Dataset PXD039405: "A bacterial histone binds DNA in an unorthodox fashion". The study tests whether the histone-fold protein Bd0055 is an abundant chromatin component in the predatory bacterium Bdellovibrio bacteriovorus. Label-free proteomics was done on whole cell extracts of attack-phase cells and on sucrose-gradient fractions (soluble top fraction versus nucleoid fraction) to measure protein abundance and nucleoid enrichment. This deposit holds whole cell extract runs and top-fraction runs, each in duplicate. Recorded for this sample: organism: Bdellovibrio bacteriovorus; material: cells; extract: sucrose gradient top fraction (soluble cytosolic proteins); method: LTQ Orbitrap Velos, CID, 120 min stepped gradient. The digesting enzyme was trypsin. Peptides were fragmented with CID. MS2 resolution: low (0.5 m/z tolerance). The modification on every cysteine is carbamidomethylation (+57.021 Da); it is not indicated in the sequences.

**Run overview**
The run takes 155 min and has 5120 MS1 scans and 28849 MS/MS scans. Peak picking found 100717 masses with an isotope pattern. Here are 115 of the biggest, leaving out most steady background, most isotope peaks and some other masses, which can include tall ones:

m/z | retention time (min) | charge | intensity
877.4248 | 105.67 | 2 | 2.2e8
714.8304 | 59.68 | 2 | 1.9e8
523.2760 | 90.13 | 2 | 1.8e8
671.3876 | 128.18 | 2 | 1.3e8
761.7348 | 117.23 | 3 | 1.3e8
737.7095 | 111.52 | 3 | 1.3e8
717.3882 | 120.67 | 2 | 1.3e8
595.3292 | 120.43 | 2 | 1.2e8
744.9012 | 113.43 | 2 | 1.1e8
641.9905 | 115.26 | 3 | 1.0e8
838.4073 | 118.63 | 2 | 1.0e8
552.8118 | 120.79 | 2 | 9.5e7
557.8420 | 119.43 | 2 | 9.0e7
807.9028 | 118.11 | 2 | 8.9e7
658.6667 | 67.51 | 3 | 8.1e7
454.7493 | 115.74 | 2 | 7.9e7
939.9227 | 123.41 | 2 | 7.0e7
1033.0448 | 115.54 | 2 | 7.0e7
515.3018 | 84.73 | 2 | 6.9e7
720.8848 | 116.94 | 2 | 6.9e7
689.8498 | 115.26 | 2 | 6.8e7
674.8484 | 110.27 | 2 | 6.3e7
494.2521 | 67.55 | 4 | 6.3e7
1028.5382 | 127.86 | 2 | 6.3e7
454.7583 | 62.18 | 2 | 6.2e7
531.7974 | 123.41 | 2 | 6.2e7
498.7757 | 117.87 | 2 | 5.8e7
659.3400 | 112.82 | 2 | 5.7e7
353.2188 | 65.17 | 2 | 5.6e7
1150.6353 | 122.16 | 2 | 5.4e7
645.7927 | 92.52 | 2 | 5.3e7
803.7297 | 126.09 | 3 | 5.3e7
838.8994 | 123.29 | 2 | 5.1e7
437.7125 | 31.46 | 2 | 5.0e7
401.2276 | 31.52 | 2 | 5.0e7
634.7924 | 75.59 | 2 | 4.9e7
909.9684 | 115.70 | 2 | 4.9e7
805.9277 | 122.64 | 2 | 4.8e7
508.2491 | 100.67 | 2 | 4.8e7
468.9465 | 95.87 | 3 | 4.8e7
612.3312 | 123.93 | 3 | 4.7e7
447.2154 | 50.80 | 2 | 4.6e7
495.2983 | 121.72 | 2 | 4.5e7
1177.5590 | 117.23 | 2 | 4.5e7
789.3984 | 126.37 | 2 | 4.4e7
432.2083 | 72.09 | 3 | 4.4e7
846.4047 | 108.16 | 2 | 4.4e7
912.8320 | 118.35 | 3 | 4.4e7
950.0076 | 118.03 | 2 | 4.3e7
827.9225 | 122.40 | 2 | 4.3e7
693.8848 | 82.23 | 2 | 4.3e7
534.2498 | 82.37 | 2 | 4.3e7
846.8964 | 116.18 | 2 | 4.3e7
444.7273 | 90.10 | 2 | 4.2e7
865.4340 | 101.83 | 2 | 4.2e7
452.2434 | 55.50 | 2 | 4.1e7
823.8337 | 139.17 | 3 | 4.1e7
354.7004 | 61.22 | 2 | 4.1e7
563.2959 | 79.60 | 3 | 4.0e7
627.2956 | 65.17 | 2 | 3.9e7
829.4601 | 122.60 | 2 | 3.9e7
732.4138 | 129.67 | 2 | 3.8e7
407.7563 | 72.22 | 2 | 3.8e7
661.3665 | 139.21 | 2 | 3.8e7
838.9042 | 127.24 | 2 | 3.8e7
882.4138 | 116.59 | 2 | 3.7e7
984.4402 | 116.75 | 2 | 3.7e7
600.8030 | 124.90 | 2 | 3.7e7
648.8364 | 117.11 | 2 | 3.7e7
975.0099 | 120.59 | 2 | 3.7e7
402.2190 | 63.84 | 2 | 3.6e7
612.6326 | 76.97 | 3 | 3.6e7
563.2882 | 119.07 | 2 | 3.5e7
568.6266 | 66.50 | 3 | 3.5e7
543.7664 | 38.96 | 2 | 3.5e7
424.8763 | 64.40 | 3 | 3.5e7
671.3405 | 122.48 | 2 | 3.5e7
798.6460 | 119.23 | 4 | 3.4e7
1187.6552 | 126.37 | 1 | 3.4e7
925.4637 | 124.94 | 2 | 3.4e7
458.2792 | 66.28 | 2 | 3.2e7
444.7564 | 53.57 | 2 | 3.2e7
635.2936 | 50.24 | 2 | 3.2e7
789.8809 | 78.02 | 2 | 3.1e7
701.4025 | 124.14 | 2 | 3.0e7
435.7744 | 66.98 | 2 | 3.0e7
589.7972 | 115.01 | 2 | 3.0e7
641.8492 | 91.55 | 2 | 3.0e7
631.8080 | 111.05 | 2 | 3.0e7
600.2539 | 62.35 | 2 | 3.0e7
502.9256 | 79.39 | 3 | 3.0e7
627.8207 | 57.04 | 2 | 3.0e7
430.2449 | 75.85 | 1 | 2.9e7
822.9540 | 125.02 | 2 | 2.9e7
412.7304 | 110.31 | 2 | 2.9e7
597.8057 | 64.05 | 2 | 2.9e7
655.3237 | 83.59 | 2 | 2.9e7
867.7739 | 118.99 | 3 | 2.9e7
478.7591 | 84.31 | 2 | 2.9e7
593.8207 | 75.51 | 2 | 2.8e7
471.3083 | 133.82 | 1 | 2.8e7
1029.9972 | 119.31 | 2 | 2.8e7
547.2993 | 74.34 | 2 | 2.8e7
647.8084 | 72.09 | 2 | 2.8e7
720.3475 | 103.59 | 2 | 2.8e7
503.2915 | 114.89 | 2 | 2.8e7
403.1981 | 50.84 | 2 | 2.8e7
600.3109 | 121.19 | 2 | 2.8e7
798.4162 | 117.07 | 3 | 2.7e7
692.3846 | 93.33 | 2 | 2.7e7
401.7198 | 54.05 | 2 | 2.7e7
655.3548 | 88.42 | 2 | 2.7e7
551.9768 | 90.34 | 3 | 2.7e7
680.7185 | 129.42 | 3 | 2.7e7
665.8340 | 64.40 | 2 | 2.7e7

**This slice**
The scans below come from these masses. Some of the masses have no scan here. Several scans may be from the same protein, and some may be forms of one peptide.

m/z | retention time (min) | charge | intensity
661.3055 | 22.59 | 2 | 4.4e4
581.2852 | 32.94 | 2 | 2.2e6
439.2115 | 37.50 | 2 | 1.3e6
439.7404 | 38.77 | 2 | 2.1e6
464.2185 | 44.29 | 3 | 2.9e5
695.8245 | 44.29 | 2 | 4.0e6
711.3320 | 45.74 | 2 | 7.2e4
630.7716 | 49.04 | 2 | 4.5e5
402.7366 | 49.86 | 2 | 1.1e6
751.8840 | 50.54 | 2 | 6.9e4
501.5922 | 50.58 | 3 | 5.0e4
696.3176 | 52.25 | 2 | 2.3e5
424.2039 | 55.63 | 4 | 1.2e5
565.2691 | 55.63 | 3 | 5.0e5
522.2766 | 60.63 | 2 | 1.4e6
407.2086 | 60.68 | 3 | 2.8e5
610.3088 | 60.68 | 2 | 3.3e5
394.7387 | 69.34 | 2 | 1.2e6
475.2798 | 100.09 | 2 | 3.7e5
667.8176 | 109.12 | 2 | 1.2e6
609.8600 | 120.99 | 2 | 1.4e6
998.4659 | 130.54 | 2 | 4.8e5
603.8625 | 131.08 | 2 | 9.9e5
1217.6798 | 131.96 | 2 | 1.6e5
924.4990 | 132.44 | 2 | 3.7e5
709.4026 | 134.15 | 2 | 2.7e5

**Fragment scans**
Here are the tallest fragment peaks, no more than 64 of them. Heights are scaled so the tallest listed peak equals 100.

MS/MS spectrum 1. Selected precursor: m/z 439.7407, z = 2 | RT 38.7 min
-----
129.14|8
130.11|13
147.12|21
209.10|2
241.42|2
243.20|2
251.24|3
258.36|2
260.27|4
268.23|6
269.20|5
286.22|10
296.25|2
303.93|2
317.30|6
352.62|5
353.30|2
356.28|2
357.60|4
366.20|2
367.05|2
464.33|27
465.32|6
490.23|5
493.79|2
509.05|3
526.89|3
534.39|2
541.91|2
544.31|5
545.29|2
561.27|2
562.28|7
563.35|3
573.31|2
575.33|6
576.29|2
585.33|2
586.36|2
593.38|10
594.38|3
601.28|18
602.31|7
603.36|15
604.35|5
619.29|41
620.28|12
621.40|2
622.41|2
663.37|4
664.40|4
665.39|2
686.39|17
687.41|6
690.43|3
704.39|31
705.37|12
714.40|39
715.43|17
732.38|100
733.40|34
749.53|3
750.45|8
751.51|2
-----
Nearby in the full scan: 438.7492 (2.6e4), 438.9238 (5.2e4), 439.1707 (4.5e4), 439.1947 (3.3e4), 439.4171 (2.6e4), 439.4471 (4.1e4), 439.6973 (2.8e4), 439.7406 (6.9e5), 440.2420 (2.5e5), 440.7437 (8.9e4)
Putative IDs:
  EREFGIK (99%)
Protein: Lon protease (lon, Q6MH16)
Interpreted peaks:
  732.38 b6
  619.29 b5
  714.40 b6-18
  733.40 b6 iso1
  704.39 a6
  464.33 y4
  147.12 y1
  601.28 b5-18
  715.43 b6-18 iso1
  130.11 y1-17
  620.28 b5 iso1
  286.22 b2
  593.38 y5
  129.14 y1-18
  562.28 b4
  575.33 y5-18
  268.23 b2-18
  317.30 y3
  465.32 y4 iso1
  544.31 b4-18
  260.27 y2
  594.38 y5 iso1
  563.35 b4 iso1
  749.53 y6
  243.20 y2-17

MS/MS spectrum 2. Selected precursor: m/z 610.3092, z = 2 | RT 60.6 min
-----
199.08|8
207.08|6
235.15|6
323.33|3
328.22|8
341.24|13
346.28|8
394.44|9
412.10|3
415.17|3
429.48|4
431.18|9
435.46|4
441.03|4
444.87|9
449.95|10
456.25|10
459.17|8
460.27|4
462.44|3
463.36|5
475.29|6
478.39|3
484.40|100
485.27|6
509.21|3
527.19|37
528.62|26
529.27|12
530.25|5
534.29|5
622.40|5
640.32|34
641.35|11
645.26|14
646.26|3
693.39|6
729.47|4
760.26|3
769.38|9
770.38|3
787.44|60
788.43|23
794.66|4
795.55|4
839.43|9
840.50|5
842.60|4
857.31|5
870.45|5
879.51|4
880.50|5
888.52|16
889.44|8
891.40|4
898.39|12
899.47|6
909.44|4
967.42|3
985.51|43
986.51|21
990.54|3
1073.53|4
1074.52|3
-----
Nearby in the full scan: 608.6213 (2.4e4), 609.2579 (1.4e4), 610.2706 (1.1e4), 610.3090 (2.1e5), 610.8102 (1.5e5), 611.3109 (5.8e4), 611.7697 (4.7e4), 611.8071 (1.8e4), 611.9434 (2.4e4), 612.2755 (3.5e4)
Putative IDs:
  YAPTFIADGHK (99%)
Protein: adenosine deaminase (add, Q6MHR4)
Interpreted peaks:
  484.40 y9-18^2+
  787.44 y7
  985.51 y9
  527.19 y5
  640.32 y6
  788.43 y7 iso1
  986.51 y9 iso1
  888.52 y8
  341.24 y3
  529.27 y10^2+
  641.35 y6 iso1
  456.25 y4
  444.87 y8^2+
  769.38 y7-18
  394.44 y7^2+
  889.44 y8 iso1
  235.15 b2
  207.08 a2
  693.39 b6
  622.40 y6-18
  870.45 y8-18
  1073.53 b10
  879.51 b8
  509.21 y5-18
  1074.52 b10 iso1
  415.17 b4-18

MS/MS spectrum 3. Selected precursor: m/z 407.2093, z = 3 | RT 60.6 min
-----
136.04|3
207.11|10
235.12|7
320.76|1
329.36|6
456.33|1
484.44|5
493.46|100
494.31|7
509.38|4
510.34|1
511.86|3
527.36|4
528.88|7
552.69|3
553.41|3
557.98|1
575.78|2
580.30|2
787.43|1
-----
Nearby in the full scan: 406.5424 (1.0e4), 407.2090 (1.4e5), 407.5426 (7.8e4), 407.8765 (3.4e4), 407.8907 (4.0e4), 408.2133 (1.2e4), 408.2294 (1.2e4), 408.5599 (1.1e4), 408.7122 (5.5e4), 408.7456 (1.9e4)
Same neutral mass as scan 2, at another charge and at about the same time. The peaks in common include scan 2's b2, y5 and y7.
Putative IDs:
  YAPTFIADGHK (99%)
Protein: adenosine deaminase (add, Q6MHR4)
Interpreted peaks:
  493.46 y9^2+
  207.11 a2
  235.12 b2
  329.36 y9^3+
  484.44 y9-18^2+
  527.36 y5
  580.30 b5
  787.43 y7

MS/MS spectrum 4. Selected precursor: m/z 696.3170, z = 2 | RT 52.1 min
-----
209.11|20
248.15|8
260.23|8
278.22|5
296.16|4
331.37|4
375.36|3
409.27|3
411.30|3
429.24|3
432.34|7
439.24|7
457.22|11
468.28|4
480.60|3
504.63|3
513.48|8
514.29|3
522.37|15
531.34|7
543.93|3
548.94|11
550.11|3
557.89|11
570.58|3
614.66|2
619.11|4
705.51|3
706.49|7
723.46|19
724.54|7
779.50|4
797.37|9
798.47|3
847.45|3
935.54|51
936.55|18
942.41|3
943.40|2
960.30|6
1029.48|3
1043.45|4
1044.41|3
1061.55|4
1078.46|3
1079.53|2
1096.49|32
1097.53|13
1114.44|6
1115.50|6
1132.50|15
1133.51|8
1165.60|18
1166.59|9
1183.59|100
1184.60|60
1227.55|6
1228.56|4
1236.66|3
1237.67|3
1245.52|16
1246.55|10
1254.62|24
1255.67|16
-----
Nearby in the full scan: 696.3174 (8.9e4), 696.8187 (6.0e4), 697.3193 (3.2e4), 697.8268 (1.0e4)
Putative IDs:
  HASCPDQ(deam)YTALK (75%)
Protein: Uncharacterized protein (Bd2587, Q6MK27), if the peptide is right
Interpreted peaks:
  1183.59 y10
  1184.60 y10 iso1
  1096.49 y9
  1254.62 y11
  209.11 b2
  1165.60 y10-18
  936.55 y8
  1255.67 y11 iso1
  1245.52 b11
  522.37 b9-18^2+
  1132.50 b10
  1097.53 y9 iso1
  557.89 b10-18^2+
  548.94 y9^2+
  1246.55 b11 iso1
  797.37 b7
  260.23 y2
  1133.51 b10 iso1
  706.49 y6-18
  432.34 y4
  1114.44 b10-18
  960.30 b8
  1227.55 b11-18
  278.22 b3-18
  1043.45 b9-18
  296.16 b3
  1061.55 b9
  331.37 y3
  798.47 b7 iso1
  1236.66 y11-18
  1078.46 y9-18
  942.41 b8-18

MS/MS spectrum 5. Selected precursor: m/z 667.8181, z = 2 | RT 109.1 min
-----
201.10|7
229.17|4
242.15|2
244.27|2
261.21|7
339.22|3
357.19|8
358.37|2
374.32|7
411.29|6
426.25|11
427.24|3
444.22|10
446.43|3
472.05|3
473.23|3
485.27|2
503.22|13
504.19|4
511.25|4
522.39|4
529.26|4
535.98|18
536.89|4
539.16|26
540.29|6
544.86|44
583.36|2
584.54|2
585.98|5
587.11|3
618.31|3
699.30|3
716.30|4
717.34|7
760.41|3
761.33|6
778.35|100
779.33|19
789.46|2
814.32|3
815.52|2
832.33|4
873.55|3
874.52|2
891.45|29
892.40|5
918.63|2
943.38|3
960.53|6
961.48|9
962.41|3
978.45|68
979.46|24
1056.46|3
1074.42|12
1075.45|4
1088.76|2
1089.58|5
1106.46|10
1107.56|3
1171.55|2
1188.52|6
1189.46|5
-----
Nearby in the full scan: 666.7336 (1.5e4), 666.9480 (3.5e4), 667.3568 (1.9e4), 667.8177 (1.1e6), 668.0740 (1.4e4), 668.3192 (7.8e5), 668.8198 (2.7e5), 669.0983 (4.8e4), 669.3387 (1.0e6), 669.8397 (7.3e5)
Putative IDs:
  DLQSLCDELNK (99%)
Protein: Uncharacterized protein (Bd2587, Q6MK27)
Interpreted peaks:
  778.35 y6
  978.45 y8
  544.86 y9-18^2+
  891.45 y7
  539.16 b5-18
  979.46 y8 iso1
  779.33 y6 iso1
  503.22 y4
  1074.42 b9
  426.25 b4-18
  1106.46 y9
  444.22 b4
  961.48 b8 or y8-17
  201.10 a2
  717.34 b6
  261.21 y2
  374.32 y3
  1188.52 b10
  761.33 y6-17
  960.53 y8-18
  1189.46 b10 iso1
  892.40 y7 iso1
  1089.58 y9-17
  229.17 b2
  504.19 y4 iso1
  1075.45 b9 iso1
  832.33 b7
  529.26 a5
  699.30 b6-18
  943.38 b8-18
  1107.56 y9 iso1
  1056.46 b9-18
  760.41 y6-18
  618.31 y5
  339.22 b3-18
  814.32 b7-18
  485.27 y4-18
  1171.55 b10-17

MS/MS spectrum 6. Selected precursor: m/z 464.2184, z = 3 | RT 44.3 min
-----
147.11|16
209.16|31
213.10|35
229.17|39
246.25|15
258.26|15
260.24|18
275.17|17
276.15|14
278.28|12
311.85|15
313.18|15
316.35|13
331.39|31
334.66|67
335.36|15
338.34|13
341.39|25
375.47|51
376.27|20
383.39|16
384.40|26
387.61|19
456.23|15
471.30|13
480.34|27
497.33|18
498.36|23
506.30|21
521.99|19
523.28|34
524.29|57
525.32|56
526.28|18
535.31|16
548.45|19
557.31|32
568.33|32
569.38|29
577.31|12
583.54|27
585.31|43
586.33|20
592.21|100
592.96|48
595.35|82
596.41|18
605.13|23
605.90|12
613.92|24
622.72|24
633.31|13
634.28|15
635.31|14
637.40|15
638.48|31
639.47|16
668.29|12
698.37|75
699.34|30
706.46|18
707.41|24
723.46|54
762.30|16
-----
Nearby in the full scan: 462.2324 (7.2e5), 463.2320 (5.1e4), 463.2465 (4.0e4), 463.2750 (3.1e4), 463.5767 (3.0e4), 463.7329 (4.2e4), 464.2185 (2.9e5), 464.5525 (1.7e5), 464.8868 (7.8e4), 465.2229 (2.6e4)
Putative IDs:
  HASCPDQYTALK (99%)
Protein: Uncharacterized protein (Bd2587, Q6MK27)
Interpreted peaks:
  592.21 y10^2+
  595.35 y5
  334.66 b6^2+
  723.46 y6
  209.16 b2
  331.39 y3
  480.34 b8^2+
  622.72 b11^2+
  548.45 y9^2+
  260.24 y2
  596.41 y5 iso1
  147.11 y1
  535.31 b5-18
  456.23 b4
  668.29 b6

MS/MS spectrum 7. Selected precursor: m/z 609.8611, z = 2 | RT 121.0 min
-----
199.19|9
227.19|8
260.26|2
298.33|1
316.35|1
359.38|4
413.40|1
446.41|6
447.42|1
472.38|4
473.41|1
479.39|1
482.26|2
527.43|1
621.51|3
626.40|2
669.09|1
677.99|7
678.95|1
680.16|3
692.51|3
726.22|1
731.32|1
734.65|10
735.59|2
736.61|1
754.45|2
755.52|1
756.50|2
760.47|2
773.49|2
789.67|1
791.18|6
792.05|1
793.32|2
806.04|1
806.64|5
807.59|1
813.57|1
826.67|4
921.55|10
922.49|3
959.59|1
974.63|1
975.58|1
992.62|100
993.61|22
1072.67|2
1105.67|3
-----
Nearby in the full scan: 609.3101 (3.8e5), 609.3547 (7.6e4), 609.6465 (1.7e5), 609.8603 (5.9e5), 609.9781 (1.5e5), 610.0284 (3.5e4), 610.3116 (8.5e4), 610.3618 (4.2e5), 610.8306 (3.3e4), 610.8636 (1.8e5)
Putative IDs:
  IIADNVFSVLK (99%)
Protein: Lipase/acylhydrolase domain protein (Bd0340, Q6MQW3)
Interpreted peaks:
  992.62 y9
  993.61 y9 iso1
  921.55 y8
  199.19 a2
  227.19 b2
  446.41 y4
  806.64 y7
  359.38 y3
  692.51 y6
  1105.67 y10
  922.49 y8 iso1
  260.26 y2
  773.49 b7
  626.40 b6
  1072.67 b10
  807.59 y7 iso1
  959.59 b9
  447.42 y4 iso1

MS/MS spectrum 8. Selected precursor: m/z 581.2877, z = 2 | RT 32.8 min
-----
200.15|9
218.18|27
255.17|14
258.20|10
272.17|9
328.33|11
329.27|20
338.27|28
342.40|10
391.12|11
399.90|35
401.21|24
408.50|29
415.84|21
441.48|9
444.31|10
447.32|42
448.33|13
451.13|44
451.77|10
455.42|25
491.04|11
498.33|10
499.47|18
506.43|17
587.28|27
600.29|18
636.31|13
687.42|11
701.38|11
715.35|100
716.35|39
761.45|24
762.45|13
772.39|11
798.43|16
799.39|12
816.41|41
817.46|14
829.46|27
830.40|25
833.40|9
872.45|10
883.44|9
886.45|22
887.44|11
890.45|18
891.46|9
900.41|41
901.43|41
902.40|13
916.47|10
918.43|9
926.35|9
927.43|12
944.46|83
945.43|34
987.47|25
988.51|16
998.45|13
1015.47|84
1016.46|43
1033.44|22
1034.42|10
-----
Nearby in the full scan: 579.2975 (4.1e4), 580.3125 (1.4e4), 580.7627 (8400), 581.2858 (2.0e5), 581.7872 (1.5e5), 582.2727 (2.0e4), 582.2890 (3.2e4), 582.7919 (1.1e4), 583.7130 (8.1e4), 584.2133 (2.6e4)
Putative IDs:
  DREWQTQAK (99%)
Protein: Uncharacterized protein (Bd2587, Q6MK27)
Interpreted peaks:
  715.35 b5
  1015.47 b8
  944.46 b7
  1016.46 b8 iso1
  447.32 y4
  816.41 b6
  716.35 b5 iso1
  945.43 b7 iso1
  587.28 b4
  218.18 y2
  401.21 b3
  761.45 y6
  890.45 y7
  798.43 b6-18
  817.46 b6 iso1
  255.17 b2-17
  448.33 y4 iso1
  762.45 y6 iso1
  998.45 b8-17
  927.43 b7-17
  872.45 y7-18
  916.47 a7
  926.35 b7-18
  891.46 y7 iso1
  272.17 b2
  200.15 y2-18

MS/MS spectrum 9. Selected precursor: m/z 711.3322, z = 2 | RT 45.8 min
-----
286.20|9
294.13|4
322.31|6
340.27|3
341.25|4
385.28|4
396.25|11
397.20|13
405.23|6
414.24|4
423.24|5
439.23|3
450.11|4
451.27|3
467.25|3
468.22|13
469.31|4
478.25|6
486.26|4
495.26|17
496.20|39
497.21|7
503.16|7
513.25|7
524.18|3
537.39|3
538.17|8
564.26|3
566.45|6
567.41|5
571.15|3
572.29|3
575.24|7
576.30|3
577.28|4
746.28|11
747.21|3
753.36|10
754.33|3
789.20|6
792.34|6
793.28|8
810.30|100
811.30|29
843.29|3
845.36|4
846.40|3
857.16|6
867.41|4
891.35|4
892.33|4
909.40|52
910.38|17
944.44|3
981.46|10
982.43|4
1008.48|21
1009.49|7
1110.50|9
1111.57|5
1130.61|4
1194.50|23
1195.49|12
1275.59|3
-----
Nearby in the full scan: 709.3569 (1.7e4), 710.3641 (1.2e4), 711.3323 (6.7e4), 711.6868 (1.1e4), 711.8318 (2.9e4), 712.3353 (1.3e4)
Putative IDs:
  QVGEVVGNTDEM(ox)K (99%)
Protein: Uncharacterized protein (Bd1687, Q6MME7)
Interpreted peaks:
  810.30 y7
  909.40 y8
  496.20 b5-17
  811.30 y7 iso1
  1194.50 y11
  1008.48 y9
  495.26 b5-18
  910.38 y8 iso1
  397.20 b4-17
  1195.49 y11 iso1
  396.25 b4-18
  753.36 y6
  981.46 b10-18
  1110.50 b11-18
  538.17 y4
  793.28 y7-17
  497.21 b5-17 iso1
  513.25 b5
  1009.49 y9 iso1
  405.23 y3-18
  792.34 y7-18
  423.24 y3
  414.24 b4
  892.33 y8-17
  891.35 y8-18
  867.41 b9-17
  294.13 y2
  754.33 y6 iso1

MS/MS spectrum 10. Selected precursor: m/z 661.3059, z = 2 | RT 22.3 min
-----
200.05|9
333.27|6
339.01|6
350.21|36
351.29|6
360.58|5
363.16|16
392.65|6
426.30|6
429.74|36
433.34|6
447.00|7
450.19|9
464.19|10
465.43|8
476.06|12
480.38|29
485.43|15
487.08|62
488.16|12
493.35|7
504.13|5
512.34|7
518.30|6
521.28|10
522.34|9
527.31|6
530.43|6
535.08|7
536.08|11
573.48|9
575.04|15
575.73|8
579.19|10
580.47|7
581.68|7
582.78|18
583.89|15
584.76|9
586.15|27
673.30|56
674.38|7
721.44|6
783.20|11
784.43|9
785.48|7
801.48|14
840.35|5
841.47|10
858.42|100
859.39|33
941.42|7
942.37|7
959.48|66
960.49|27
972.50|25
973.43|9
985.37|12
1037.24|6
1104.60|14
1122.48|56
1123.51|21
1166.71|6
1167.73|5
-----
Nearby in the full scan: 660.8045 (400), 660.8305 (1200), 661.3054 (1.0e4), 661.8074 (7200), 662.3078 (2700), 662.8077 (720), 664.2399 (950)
Putative IDs: unidentified

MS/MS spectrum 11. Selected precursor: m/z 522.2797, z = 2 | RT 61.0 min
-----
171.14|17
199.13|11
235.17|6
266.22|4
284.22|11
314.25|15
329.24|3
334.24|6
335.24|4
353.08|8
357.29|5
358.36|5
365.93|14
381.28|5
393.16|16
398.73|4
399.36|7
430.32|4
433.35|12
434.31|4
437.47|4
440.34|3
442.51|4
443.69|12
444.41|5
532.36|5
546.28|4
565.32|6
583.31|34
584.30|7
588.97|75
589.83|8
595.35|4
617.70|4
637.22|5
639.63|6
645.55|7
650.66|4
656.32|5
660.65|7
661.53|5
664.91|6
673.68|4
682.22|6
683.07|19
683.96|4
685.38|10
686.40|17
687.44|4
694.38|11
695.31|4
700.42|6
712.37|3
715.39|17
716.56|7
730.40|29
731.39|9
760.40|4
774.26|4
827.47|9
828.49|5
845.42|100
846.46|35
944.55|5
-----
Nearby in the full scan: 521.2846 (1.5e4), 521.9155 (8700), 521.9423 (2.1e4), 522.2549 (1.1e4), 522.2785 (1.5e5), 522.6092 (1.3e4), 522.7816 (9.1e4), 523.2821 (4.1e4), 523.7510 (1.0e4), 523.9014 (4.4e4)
Putative IDs:
  VVDFAIDHK (99%)
Protein: adenosine deaminase (add, Q6MHR4)
Interpreted peaks:
  845.42 y7
  846.46 y7 iso1
  583.31 y5
  730.40 y6
  171.14 a2
  314.25 b3
  365.93 y6^2+
  284.22 y2
  199.13 b2
  731.39 y6 iso1
  827.47 y7-18
  584.30 y5 iso1
  565.32 y5-18
  944.55 y8
  381.28 y3-18
  532.36 b5
  760.40 b7
  266.22 y2-18
  712.37 y6-18

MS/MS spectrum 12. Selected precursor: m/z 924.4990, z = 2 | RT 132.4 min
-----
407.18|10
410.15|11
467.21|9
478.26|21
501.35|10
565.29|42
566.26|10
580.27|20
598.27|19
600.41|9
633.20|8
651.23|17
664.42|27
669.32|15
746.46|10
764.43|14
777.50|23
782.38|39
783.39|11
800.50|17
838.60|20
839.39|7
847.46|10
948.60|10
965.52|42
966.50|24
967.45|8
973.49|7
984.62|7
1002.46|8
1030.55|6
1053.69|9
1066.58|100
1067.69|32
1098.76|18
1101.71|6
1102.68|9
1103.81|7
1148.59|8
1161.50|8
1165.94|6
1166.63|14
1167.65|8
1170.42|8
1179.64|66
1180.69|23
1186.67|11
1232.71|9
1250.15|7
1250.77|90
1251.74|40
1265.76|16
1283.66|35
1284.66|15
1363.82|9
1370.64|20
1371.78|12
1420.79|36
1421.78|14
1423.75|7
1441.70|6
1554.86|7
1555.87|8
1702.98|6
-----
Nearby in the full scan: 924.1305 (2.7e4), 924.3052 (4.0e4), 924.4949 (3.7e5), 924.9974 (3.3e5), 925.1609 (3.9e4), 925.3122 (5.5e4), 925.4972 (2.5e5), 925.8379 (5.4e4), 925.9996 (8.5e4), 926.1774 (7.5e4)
Putative IDs:
  DGPSAGIALTTSIVSAIM(ox)K (99%)
Protein: Lon protease (lon, Q6MH16)
Interpreted peaks:
  1066.58 y10
  1250.77 y12
  1179.64 y11
  965.52 y9
  565.29 y5
  1251.74 y12 iso1
  782.38 b9
  1420.79 y14
  1283.66 b14
  1067.69 y10 iso1
  664.42 y6
  1180.69 y11 iso1
  777.50 y7
  478.26 y4
  1370.64 b15
  580.27 b7-18
  838.60 y17^2+
  598.27 b7
  651.23 b8-18
  1265.76 b14-18
  669.32 b8
  1284.66 b14 iso1
  764.43 b9-18
  1421.78 y14 iso1
  1166.63 b13-18
  1371.78 b15 iso1
  783.39 b9 iso1
  410.15 b5-18
  407.18 y3
  746.46 y15^2+
  566.26 y5 iso1
  847.46 y8-17
  467.21 b6-18
  1363.82 y13
  1232.71 y12-18
  1555.87 b17 iso1
  1167.65 b13-18 iso1
  1161.50 y11-18
  984.62 b11
  1554.86 b17
  1423.75 b16-18
  1441.70 b16

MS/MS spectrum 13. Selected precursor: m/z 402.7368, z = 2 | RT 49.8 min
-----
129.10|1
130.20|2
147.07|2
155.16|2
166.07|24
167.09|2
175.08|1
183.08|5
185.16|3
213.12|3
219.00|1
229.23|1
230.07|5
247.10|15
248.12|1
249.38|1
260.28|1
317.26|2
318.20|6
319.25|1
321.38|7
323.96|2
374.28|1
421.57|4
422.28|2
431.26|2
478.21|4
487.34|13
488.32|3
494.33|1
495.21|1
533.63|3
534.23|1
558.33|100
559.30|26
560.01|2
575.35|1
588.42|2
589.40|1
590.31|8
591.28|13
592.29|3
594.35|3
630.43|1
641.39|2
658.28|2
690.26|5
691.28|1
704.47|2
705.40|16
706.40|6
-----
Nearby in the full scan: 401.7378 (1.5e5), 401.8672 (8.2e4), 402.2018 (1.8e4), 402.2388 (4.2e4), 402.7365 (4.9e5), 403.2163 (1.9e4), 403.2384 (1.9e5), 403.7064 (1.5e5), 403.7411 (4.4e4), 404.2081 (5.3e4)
Putative IDs:
  VM(ox)AIGGLK (99%)
Protein: Lon protease (lon, Q6MH16)
Interpreted peaks:
  558.33 y6
  559.30 y6 iso1
  705.40 y7
  247.10 b2
  487.34 y5
  706.40 y7 iso1
  318.20 b3
  230.07 b2-17
  147.07 y1

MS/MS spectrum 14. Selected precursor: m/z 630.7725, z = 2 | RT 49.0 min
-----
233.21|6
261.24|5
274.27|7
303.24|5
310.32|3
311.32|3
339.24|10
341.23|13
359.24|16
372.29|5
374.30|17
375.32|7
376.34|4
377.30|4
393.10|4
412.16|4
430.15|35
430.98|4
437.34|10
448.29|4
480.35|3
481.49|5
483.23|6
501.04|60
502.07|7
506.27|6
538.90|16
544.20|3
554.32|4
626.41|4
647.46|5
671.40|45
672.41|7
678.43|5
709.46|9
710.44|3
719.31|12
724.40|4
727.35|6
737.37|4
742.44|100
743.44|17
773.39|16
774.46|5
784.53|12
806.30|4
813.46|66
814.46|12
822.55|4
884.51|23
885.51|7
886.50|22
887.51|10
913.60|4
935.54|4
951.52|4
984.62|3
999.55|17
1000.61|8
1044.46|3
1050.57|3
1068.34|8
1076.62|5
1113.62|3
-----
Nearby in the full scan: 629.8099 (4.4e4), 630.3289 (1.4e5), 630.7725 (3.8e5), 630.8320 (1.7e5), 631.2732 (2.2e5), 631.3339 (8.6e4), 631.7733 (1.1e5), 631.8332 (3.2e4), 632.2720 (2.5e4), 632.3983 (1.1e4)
Putative IDs:
  ESCAAAM(ox)SYVR (99%)
Protein: Lon protease (lon, Q6MH16)
Interpreted peaks:
  742.44 y6
  813.46 y7
  671.40 y5
  430.15 b4-18
  884.51 y8
  743.44 y6 iso1
  359.24 b3-18
  814.46 y7 iso1
  719.31 b7-18
  437.34 y3
  274.27 y2
  885.51 y8 iso1
  672.41 y5 iso1
  506.27 y4-18
  806.30 b8-18
  377.30 b3
  448.29 b4
  430.98 b4-18 iso1
  724.40 y6-18
  737.37 b7
  1113.62 y10-18
  1044.46 y9

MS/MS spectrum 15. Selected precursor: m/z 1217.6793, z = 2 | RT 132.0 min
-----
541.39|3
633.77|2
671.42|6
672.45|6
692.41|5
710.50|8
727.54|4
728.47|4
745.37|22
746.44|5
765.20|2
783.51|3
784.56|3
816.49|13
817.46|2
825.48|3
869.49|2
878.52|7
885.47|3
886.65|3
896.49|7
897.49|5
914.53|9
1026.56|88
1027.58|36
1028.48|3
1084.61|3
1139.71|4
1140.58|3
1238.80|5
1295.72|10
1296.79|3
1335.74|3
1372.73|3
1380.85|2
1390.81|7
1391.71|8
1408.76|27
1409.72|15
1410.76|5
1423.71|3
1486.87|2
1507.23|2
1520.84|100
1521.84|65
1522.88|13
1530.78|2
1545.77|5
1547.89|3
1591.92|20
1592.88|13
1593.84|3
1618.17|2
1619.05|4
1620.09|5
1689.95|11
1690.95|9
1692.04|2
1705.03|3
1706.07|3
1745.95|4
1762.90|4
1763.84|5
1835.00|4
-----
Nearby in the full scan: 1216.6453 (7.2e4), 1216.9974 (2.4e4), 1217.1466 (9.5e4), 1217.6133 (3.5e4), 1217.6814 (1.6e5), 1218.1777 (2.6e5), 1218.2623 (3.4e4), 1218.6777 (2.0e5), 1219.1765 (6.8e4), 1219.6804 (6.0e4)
Putative IDs:
  WSTILELAPQVGIPLAPTSQGQK (90%)
Protein: adenosine deaminase (add, Q6MHR4)
Interpreted peaks:
  1520.84 y15
  1026.56 y10
  1521.84 y15 iso1
  1027.58 y10 iso1
  1408.76 b13
  745.37 y7
  1591.92 y16
  1409.72 b13 iso1
  816.49 y8
  1592.88 y16 iso1
  1689.95 b16
  1295.72 y13 or b12
  914.53 b8
  1690.95 b16 iso1
  1391.71 b13-17
  896.49 b8-18
  1390.81 b13-18
  746.44 y7 iso1
  1238.80 b11
  1620.09 b15 iso1
  1619.05 b15
  1706.07 y17 iso1
  1705.03 y17
  825.48 b7-18
  1423.71 y14
  817.46 y8 iso1
  1380.85 a13

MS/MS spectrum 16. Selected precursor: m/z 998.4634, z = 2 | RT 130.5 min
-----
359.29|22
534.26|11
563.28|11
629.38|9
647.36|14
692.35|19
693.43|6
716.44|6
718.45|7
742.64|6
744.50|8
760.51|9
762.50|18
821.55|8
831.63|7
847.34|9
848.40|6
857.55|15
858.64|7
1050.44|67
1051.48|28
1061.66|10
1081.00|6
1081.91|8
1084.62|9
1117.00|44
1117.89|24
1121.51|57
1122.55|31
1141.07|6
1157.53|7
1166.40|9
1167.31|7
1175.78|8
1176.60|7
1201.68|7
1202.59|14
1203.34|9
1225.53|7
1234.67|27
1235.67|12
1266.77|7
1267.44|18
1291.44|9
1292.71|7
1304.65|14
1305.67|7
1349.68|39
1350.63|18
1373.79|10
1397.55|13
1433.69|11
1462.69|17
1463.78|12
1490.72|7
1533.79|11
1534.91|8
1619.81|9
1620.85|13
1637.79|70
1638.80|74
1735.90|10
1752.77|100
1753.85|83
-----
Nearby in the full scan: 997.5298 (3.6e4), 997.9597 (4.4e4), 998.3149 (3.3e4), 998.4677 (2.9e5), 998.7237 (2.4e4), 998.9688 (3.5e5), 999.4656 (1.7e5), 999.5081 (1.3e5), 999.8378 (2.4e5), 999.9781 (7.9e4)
Putative IDs:
  DSFLALDLADNEEGFDPK (90%)
  DSFIALDLADNEEGFDPK (10%)
Protein: adenosine deaminase (add, Q6MHR4)
Interpreted peaks for the first candidate:
  1752.77 b16
  1753.85 b16 iso1
  1638.80 b15 iso1
  1637.79 b15
  1050.44 y9
  1121.51 y10
  1349.68 y12
  1122.55 y10 iso1
  1051.48 y9 iso1
  1234.67 y11
  359.29 y3
  692.35 y6
  762.50 b7
  1350.63 y12 iso1
  1462.69 y13
  857.55 b8-18
  1304.65 b12
  647.36 b6
  1235.67 y11 iso1
  1463.78 y13 iso1
  1533.79 y14
  563.28 y5
  534.26 b5
  1433.69 b13
  1061.66 b10
  629.38 b6-18
  1619.81 b15-18
  744.50 b7-18
  821.55 y7
  1175.78 b11
  1534.91 y14 iso1
  1157.53 b11-18
  858.64 b8-18 iso1
  1305.67 b12 iso1
  1490.72 b14
  1176.60 b11 iso1
  693.43 y6 iso1

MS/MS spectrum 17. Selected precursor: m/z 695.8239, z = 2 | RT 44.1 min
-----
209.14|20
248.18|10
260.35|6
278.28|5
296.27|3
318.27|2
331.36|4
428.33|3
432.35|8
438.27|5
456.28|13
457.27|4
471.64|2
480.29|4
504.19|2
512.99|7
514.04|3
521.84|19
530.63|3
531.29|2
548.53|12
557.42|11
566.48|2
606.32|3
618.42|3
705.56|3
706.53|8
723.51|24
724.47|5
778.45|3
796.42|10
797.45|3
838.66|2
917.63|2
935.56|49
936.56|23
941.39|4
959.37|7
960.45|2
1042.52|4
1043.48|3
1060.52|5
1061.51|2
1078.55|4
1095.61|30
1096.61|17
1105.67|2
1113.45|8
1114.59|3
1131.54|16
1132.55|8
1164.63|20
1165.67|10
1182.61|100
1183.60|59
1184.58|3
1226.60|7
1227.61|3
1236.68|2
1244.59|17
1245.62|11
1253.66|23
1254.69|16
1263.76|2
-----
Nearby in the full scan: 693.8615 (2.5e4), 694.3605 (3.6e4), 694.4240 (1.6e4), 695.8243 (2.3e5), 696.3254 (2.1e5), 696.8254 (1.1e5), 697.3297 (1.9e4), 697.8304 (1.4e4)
The same neutral mass as scan 6, at another charge and at about the same time. Shared peaks include scan 6's b2, b4, y2, y3, y6 and y9^2+.
Putative IDs:
  HASCPDQYTALK (99%)
Protein: Uncharacterized protein (Bd2587, Q6MK27)
Interpreted peaks:
  1182.61 y10
  1183.60 y10 iso1
  935.56 y8
  1095.61 y9
  723.51 y6
  936.56 y8 iso1
  1253.66 y11
  1164.63 y10-18
  209.14 b2
  1244.59 b11
  1096.61 y9 iso1
  1131.54 b10
  1254.69 y11 iso1
  456.28 b4
  548.53 y9^2+
  1245.62 b11 iso1
  557.42 b10-18^2+
  1165.67 y10-18 iso1
  796.42 b7
  1113.45 b10-18
  1132.55 b10 iso1
  706.53 y6-17
  432.35 y4
  959.37 b8
  1226.60 b11-18
  260.35 y2
  1060.52 b9
  724.47 y6 iso1
  278.28 b3-18
  438.27 b4-18
  1042.52 b9-18
  457.27 b4 iso1
  331.36 y3
  1078.55 y9-17
  941.39 b8-18
  797.45 b7 iso1
  428.33 a4
  296.27 b3
  705.56 y6-18
  778.45 b7-18
  960.45 b8 iso1
  1236.68 y11-17
  917.63 y8-18
  1061.51 b9 iso1

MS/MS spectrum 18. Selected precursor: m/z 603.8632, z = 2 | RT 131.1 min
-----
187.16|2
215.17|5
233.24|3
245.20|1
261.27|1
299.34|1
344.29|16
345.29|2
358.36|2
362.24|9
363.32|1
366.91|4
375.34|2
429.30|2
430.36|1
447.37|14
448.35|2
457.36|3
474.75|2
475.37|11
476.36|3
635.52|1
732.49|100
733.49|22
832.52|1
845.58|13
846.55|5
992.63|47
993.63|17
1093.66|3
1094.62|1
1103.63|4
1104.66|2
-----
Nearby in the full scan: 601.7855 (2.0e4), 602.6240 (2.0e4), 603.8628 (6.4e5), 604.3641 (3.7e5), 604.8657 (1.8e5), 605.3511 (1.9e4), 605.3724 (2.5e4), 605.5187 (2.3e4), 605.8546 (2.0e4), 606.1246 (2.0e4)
Putative IDs:
  LTFIPFILDK (99%)
Protein: Lipase/acylhydrolase domain protein (Bd0340, Q6MQW3)
Interpreted peaks:
  732.49 y6
  992.63 y8
  733.49 y6 iso1
  993.63 y8 iso1
  344.29 b3-18
  447.37 a4
  845.58 y7
  475.37 b4
  362.24 b3
  215.17 b2
  846.55 y7 iso1
  366.91 y6^2+
  1093.66 y9
  457.36 b4-18
  476.36 b4 iso1
  375.34 y3
  187.16 a2
  832.52 b7
  363.32 b3 iso1
  1094.62 y9 iso1

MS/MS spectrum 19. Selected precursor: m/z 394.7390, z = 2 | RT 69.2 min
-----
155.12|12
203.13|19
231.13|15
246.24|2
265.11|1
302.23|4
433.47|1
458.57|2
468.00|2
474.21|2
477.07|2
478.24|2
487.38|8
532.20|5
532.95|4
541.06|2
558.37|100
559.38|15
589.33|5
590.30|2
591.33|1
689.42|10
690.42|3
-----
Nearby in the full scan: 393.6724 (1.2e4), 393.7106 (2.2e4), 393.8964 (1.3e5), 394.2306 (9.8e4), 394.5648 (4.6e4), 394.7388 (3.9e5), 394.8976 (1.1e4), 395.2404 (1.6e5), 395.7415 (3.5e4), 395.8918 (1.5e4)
Compared with scan 13, this peptide measures about 16.00 Da lighter. Shared peaks include that scan's y5 and y6. Moved by the same mass: that scan's b2 to 231.13, b3 to 302.23, y7 to 689.42.
Putative IDs:
  VMAIGGLK (90%)
Protein: Lon protease (lon, Q6MH16)
Interpreted peaks:
  558.37 y6
  203.13 a2
  559.38 y6 iso1
  231.13 b2
  689.42 y7
  487.38 y5
  302.23 b3
  690.42 y7 iso1

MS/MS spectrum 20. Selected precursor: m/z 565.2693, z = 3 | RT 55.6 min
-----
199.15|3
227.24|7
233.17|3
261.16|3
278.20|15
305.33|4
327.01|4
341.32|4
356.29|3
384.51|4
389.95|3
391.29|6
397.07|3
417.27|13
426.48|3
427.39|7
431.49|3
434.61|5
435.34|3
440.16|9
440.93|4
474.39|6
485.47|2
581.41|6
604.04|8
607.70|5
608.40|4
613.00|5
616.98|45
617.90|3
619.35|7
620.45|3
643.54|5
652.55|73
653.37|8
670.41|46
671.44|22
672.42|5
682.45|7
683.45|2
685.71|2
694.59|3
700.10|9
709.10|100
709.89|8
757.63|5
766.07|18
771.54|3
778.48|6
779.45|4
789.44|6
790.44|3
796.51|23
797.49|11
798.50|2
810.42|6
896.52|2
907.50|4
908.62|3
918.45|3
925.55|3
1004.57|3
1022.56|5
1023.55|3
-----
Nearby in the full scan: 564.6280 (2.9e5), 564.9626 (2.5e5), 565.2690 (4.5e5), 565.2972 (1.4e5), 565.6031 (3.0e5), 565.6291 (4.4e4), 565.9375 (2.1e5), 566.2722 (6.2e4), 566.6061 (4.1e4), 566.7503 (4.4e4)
Putative IDs:
  YNLADGIHPNEEGHK (99%)
Protein: Lipase/acylhydrolase domain protein (Bd0340, Q6MQW3)
Interpreted peaks:
  709.10 y13^2+
  652.55 y12^2+
  616.98 y11^2+
  766.07 y14^2+
  278.20 b2
  700.10 y13-18^2+
  474.39 y8^2+
  810.42 y7
  391.29 b3
  613.00 b11^2+
  341.32 y3
  261.16 b2-17

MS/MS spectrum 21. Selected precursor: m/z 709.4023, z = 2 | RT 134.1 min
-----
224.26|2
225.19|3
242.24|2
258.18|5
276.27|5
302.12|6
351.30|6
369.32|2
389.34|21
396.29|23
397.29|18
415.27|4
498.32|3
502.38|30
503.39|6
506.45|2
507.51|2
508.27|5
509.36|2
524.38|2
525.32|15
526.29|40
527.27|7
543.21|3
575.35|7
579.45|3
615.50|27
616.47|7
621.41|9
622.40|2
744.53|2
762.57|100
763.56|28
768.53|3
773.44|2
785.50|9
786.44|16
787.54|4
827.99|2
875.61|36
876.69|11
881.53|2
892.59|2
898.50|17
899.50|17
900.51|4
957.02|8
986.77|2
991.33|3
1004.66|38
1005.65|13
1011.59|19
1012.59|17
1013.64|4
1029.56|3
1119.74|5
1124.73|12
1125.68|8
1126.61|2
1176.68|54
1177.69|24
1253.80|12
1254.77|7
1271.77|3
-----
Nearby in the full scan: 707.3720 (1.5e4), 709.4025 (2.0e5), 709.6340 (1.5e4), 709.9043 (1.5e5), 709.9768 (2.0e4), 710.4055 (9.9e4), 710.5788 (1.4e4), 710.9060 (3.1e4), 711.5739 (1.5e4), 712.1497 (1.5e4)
Putative IDs:
  QIGDEIFLLLEK (99%)
Protein: Uncharacterized protein (Bd1687, Q6MME7)
Interpreted peaks:
  762.57 y6
  1176.68 y10
  526.29 b5-17
  1004.66 y8
  875.61 y7
  502.38 y4
  763.56 y6 iso1
  615.50 y5
  1177.69 y10 iso1
  396.29 b4-18
  389.34 y3
  1011.59 b9-18
  898.50 b8-18
  786.44 b7-17
  525.32 b5-18
  1005.65 y8 iso1
  1253.80 b11-18
  1124.73 b10-18
  876.69 y7 iso1
  785.50 b7-18
  616.47 y5 iso1
  527.27 b5-17 iso1
  503.39 y4 iso1
  276.27 y2
  1119.74 y9
  258.18 y2-18
  787.54 b7-17 iso1
  1029.56 b9
  543.21 b5
  225.19 b2-17
  224.26 b2-18
  242.24 b2
  744.53 y6-18

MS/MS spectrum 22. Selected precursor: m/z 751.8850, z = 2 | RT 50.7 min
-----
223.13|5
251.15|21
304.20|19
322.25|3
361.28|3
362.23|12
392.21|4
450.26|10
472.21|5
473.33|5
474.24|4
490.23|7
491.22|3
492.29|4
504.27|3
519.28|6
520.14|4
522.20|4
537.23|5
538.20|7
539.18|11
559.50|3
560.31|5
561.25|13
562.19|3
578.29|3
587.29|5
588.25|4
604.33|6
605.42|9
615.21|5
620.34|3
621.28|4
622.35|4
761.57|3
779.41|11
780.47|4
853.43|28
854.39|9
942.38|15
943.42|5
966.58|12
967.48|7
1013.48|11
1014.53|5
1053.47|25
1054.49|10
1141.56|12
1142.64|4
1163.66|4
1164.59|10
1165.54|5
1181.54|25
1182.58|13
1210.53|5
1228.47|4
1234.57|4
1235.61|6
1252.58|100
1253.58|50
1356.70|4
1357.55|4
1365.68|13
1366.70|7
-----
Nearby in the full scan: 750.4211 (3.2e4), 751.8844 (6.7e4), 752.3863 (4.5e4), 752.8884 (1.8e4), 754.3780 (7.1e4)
Putative IDs:
  HLAQSIEYAQSQK (99%)
Protein: Lipase/acylhydrolase domain protein (Bd0340, Q6MQW3)
Interpreted peaks:
  1252.58 y11
  1253.58 y11 iso1
  853.43 y7
  1053.47 y9
  1181.54 y10
  251.15 b2
  304.20 b3-18
  942.38 b8
  1365.68 y12
  1182.58 y10 iso1
  561.25 y5
  966.58 y8
  1141.56 b10
  362.23 y3
  779.41 b7
  1013.48 b9
  450.26 b4
  1054.49 y9 iso1
  1164.59 y10-17
  854.39 y7 iso1
  1366.70 y12 iso1
  967.48 y8 iso1
  490.23 y4
  1235.61 y11-17
  519.28 b5-18
  537.23 b5
  943.42 b8 iso1
  1165.54 y10-17 iso1
  472.21 y4-18
  223.13 a2
  1014.53 b9 iso1
  1210.53 b11-18
  1234.57 y11-18
  622.35 a6
  1142.64 b10 iso1
  1163.66 y10-18
  1356.70 b12
  780.47 b7 iso1
  1228.47 b11
  1357.55 b12 iso1
  322.25 b3
  562.19 y5 iso1
  491.22 y4 iso1

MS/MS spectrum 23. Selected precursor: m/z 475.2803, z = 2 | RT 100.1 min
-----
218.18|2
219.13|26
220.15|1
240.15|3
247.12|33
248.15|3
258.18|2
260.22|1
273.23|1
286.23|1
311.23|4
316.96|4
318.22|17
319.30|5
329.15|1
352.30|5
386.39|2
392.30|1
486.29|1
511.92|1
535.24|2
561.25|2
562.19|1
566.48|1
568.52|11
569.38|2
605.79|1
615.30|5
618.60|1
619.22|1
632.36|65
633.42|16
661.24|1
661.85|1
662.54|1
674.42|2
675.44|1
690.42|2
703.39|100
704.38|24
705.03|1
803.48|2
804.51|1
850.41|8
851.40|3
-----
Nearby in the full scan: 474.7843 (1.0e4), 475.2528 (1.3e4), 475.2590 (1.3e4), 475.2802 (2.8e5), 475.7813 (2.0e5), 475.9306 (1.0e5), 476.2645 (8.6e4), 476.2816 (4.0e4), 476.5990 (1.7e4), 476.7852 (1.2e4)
Putative IDs:
  VFAPLFQK (99%)
Protein: adenosine deaminase (add, Q6MHR4)
Interpreted peaks:
  703.39 y6
  632.36 y5
  247.12 b2
  219.13 a2
  704.38 y6 iso1
  318.22 b3
  633.42 y5 iso1
  850.41 y7
  352.30 y6^2+
  615.30 y5-17
  316.96 y5^2+
  851.40 y7 iso1
  803.48 b7
  258.18 y2-17
  804.51 b7 iso1

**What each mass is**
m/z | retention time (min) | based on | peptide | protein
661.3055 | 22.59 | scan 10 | no label | -
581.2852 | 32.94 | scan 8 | DREWQTQAK | Uncharacterized protein (Q6MK27)
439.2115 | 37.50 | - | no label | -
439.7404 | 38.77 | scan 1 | EREFGIK | lon
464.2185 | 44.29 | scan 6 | HASCPDQYTALK | Uncharacterized protein (Q6MK27)
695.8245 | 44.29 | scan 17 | HASCPDQYTALK | Uncharacterized protein (Q6MK27)
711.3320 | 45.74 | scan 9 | QVGEVVGNTDEM(ox)K | Uncharacterized protein (Q6MME7)
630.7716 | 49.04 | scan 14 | ESCAAAM(ox)SYVR | lon
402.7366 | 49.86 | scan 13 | VM(ox)AIGGLK | lon
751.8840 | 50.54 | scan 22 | HLAQSIEYAQSQK | Lipase/acylhydrolase domain protein (Q6MQW3)
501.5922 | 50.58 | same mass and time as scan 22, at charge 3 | HLAQSIEYAQSQK | Lipase/acylhydrolase domain protein (Q6MQW3)
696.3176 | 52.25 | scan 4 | HASCPDQ(deam)YTALK (uncertain) | Uncharacterized protein (Q6MK27), if the peptide is right
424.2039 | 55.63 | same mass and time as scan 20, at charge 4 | YNLADGIHPNEEGHK | Lipase/acylhydrolase domain protein (Q6MQW3)
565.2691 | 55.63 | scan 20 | YNLADGIHPNEEGHK | Lipase/acylhydrolase domain protein (Q6MQW3)
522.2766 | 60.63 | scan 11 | VVDFAIDHK | add
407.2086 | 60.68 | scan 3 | YAPTFIADGHK | add
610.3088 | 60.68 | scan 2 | YAPTFIADGHK | add
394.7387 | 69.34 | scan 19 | VMAIGGLK | lon
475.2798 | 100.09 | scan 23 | VFAPLFQK | add
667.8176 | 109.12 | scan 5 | DLQSLCDELNK | Uncharacterized protein (Q6MK27)
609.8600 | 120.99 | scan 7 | IIADNVFSVLK | Lipase/acylhydrolase domain protein (Q6MQW3)
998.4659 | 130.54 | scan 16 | DSFLALDLADNEEGFDPK | add
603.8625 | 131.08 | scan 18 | LTFIPFILDK | Lipase/acylhydrolase domain protein (Q6MQW3)
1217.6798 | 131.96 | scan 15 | WSTILELAPQVGIPLAPTSQGQK | add
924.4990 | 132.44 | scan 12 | DGPSAGIALTTSIVSAIM(ox)K | lon
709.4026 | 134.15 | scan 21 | QIGDEIFLLLEK | Uncharacterized protein (Q6MME7)

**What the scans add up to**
- Scans 1, 12, 13, 14 and 19: 4 peptides of Lon protease (lon, Q6MH16). These scans cover residues 665-675, 705-723, 742-749 and 814-820 of its 831 residues.
- Scans 2, 3, 11, 15, 16 and 23: 5 peptides of adenosine deaminase (add, Q6MHR4). These scans cover residues 27-49, 104-114 and 158-192 of its 341 residues.
- Scans 5, 6, 8 and 17: 3 peptides of Uncharacterized protein (Bd2587, Q6MK27). These scans cover residues 31-41, 117-128 and 224-232 of its 243 residues. Scan 4 may belong here too.
- Scans 7, 18, 20 and 22: 4 peptides of Lipase/acylhydrolase domain protein (Bd0340, Q6MQW3). These scans cover residues 108-120, 155-164 and 171-196 of its 199 residues.
- Scans 9 and 21: 2 peptides of Uncharacterized protein (Bd1687, Q6MME7). These scans cover residues 82-94 and 132-143 of its 272 residues.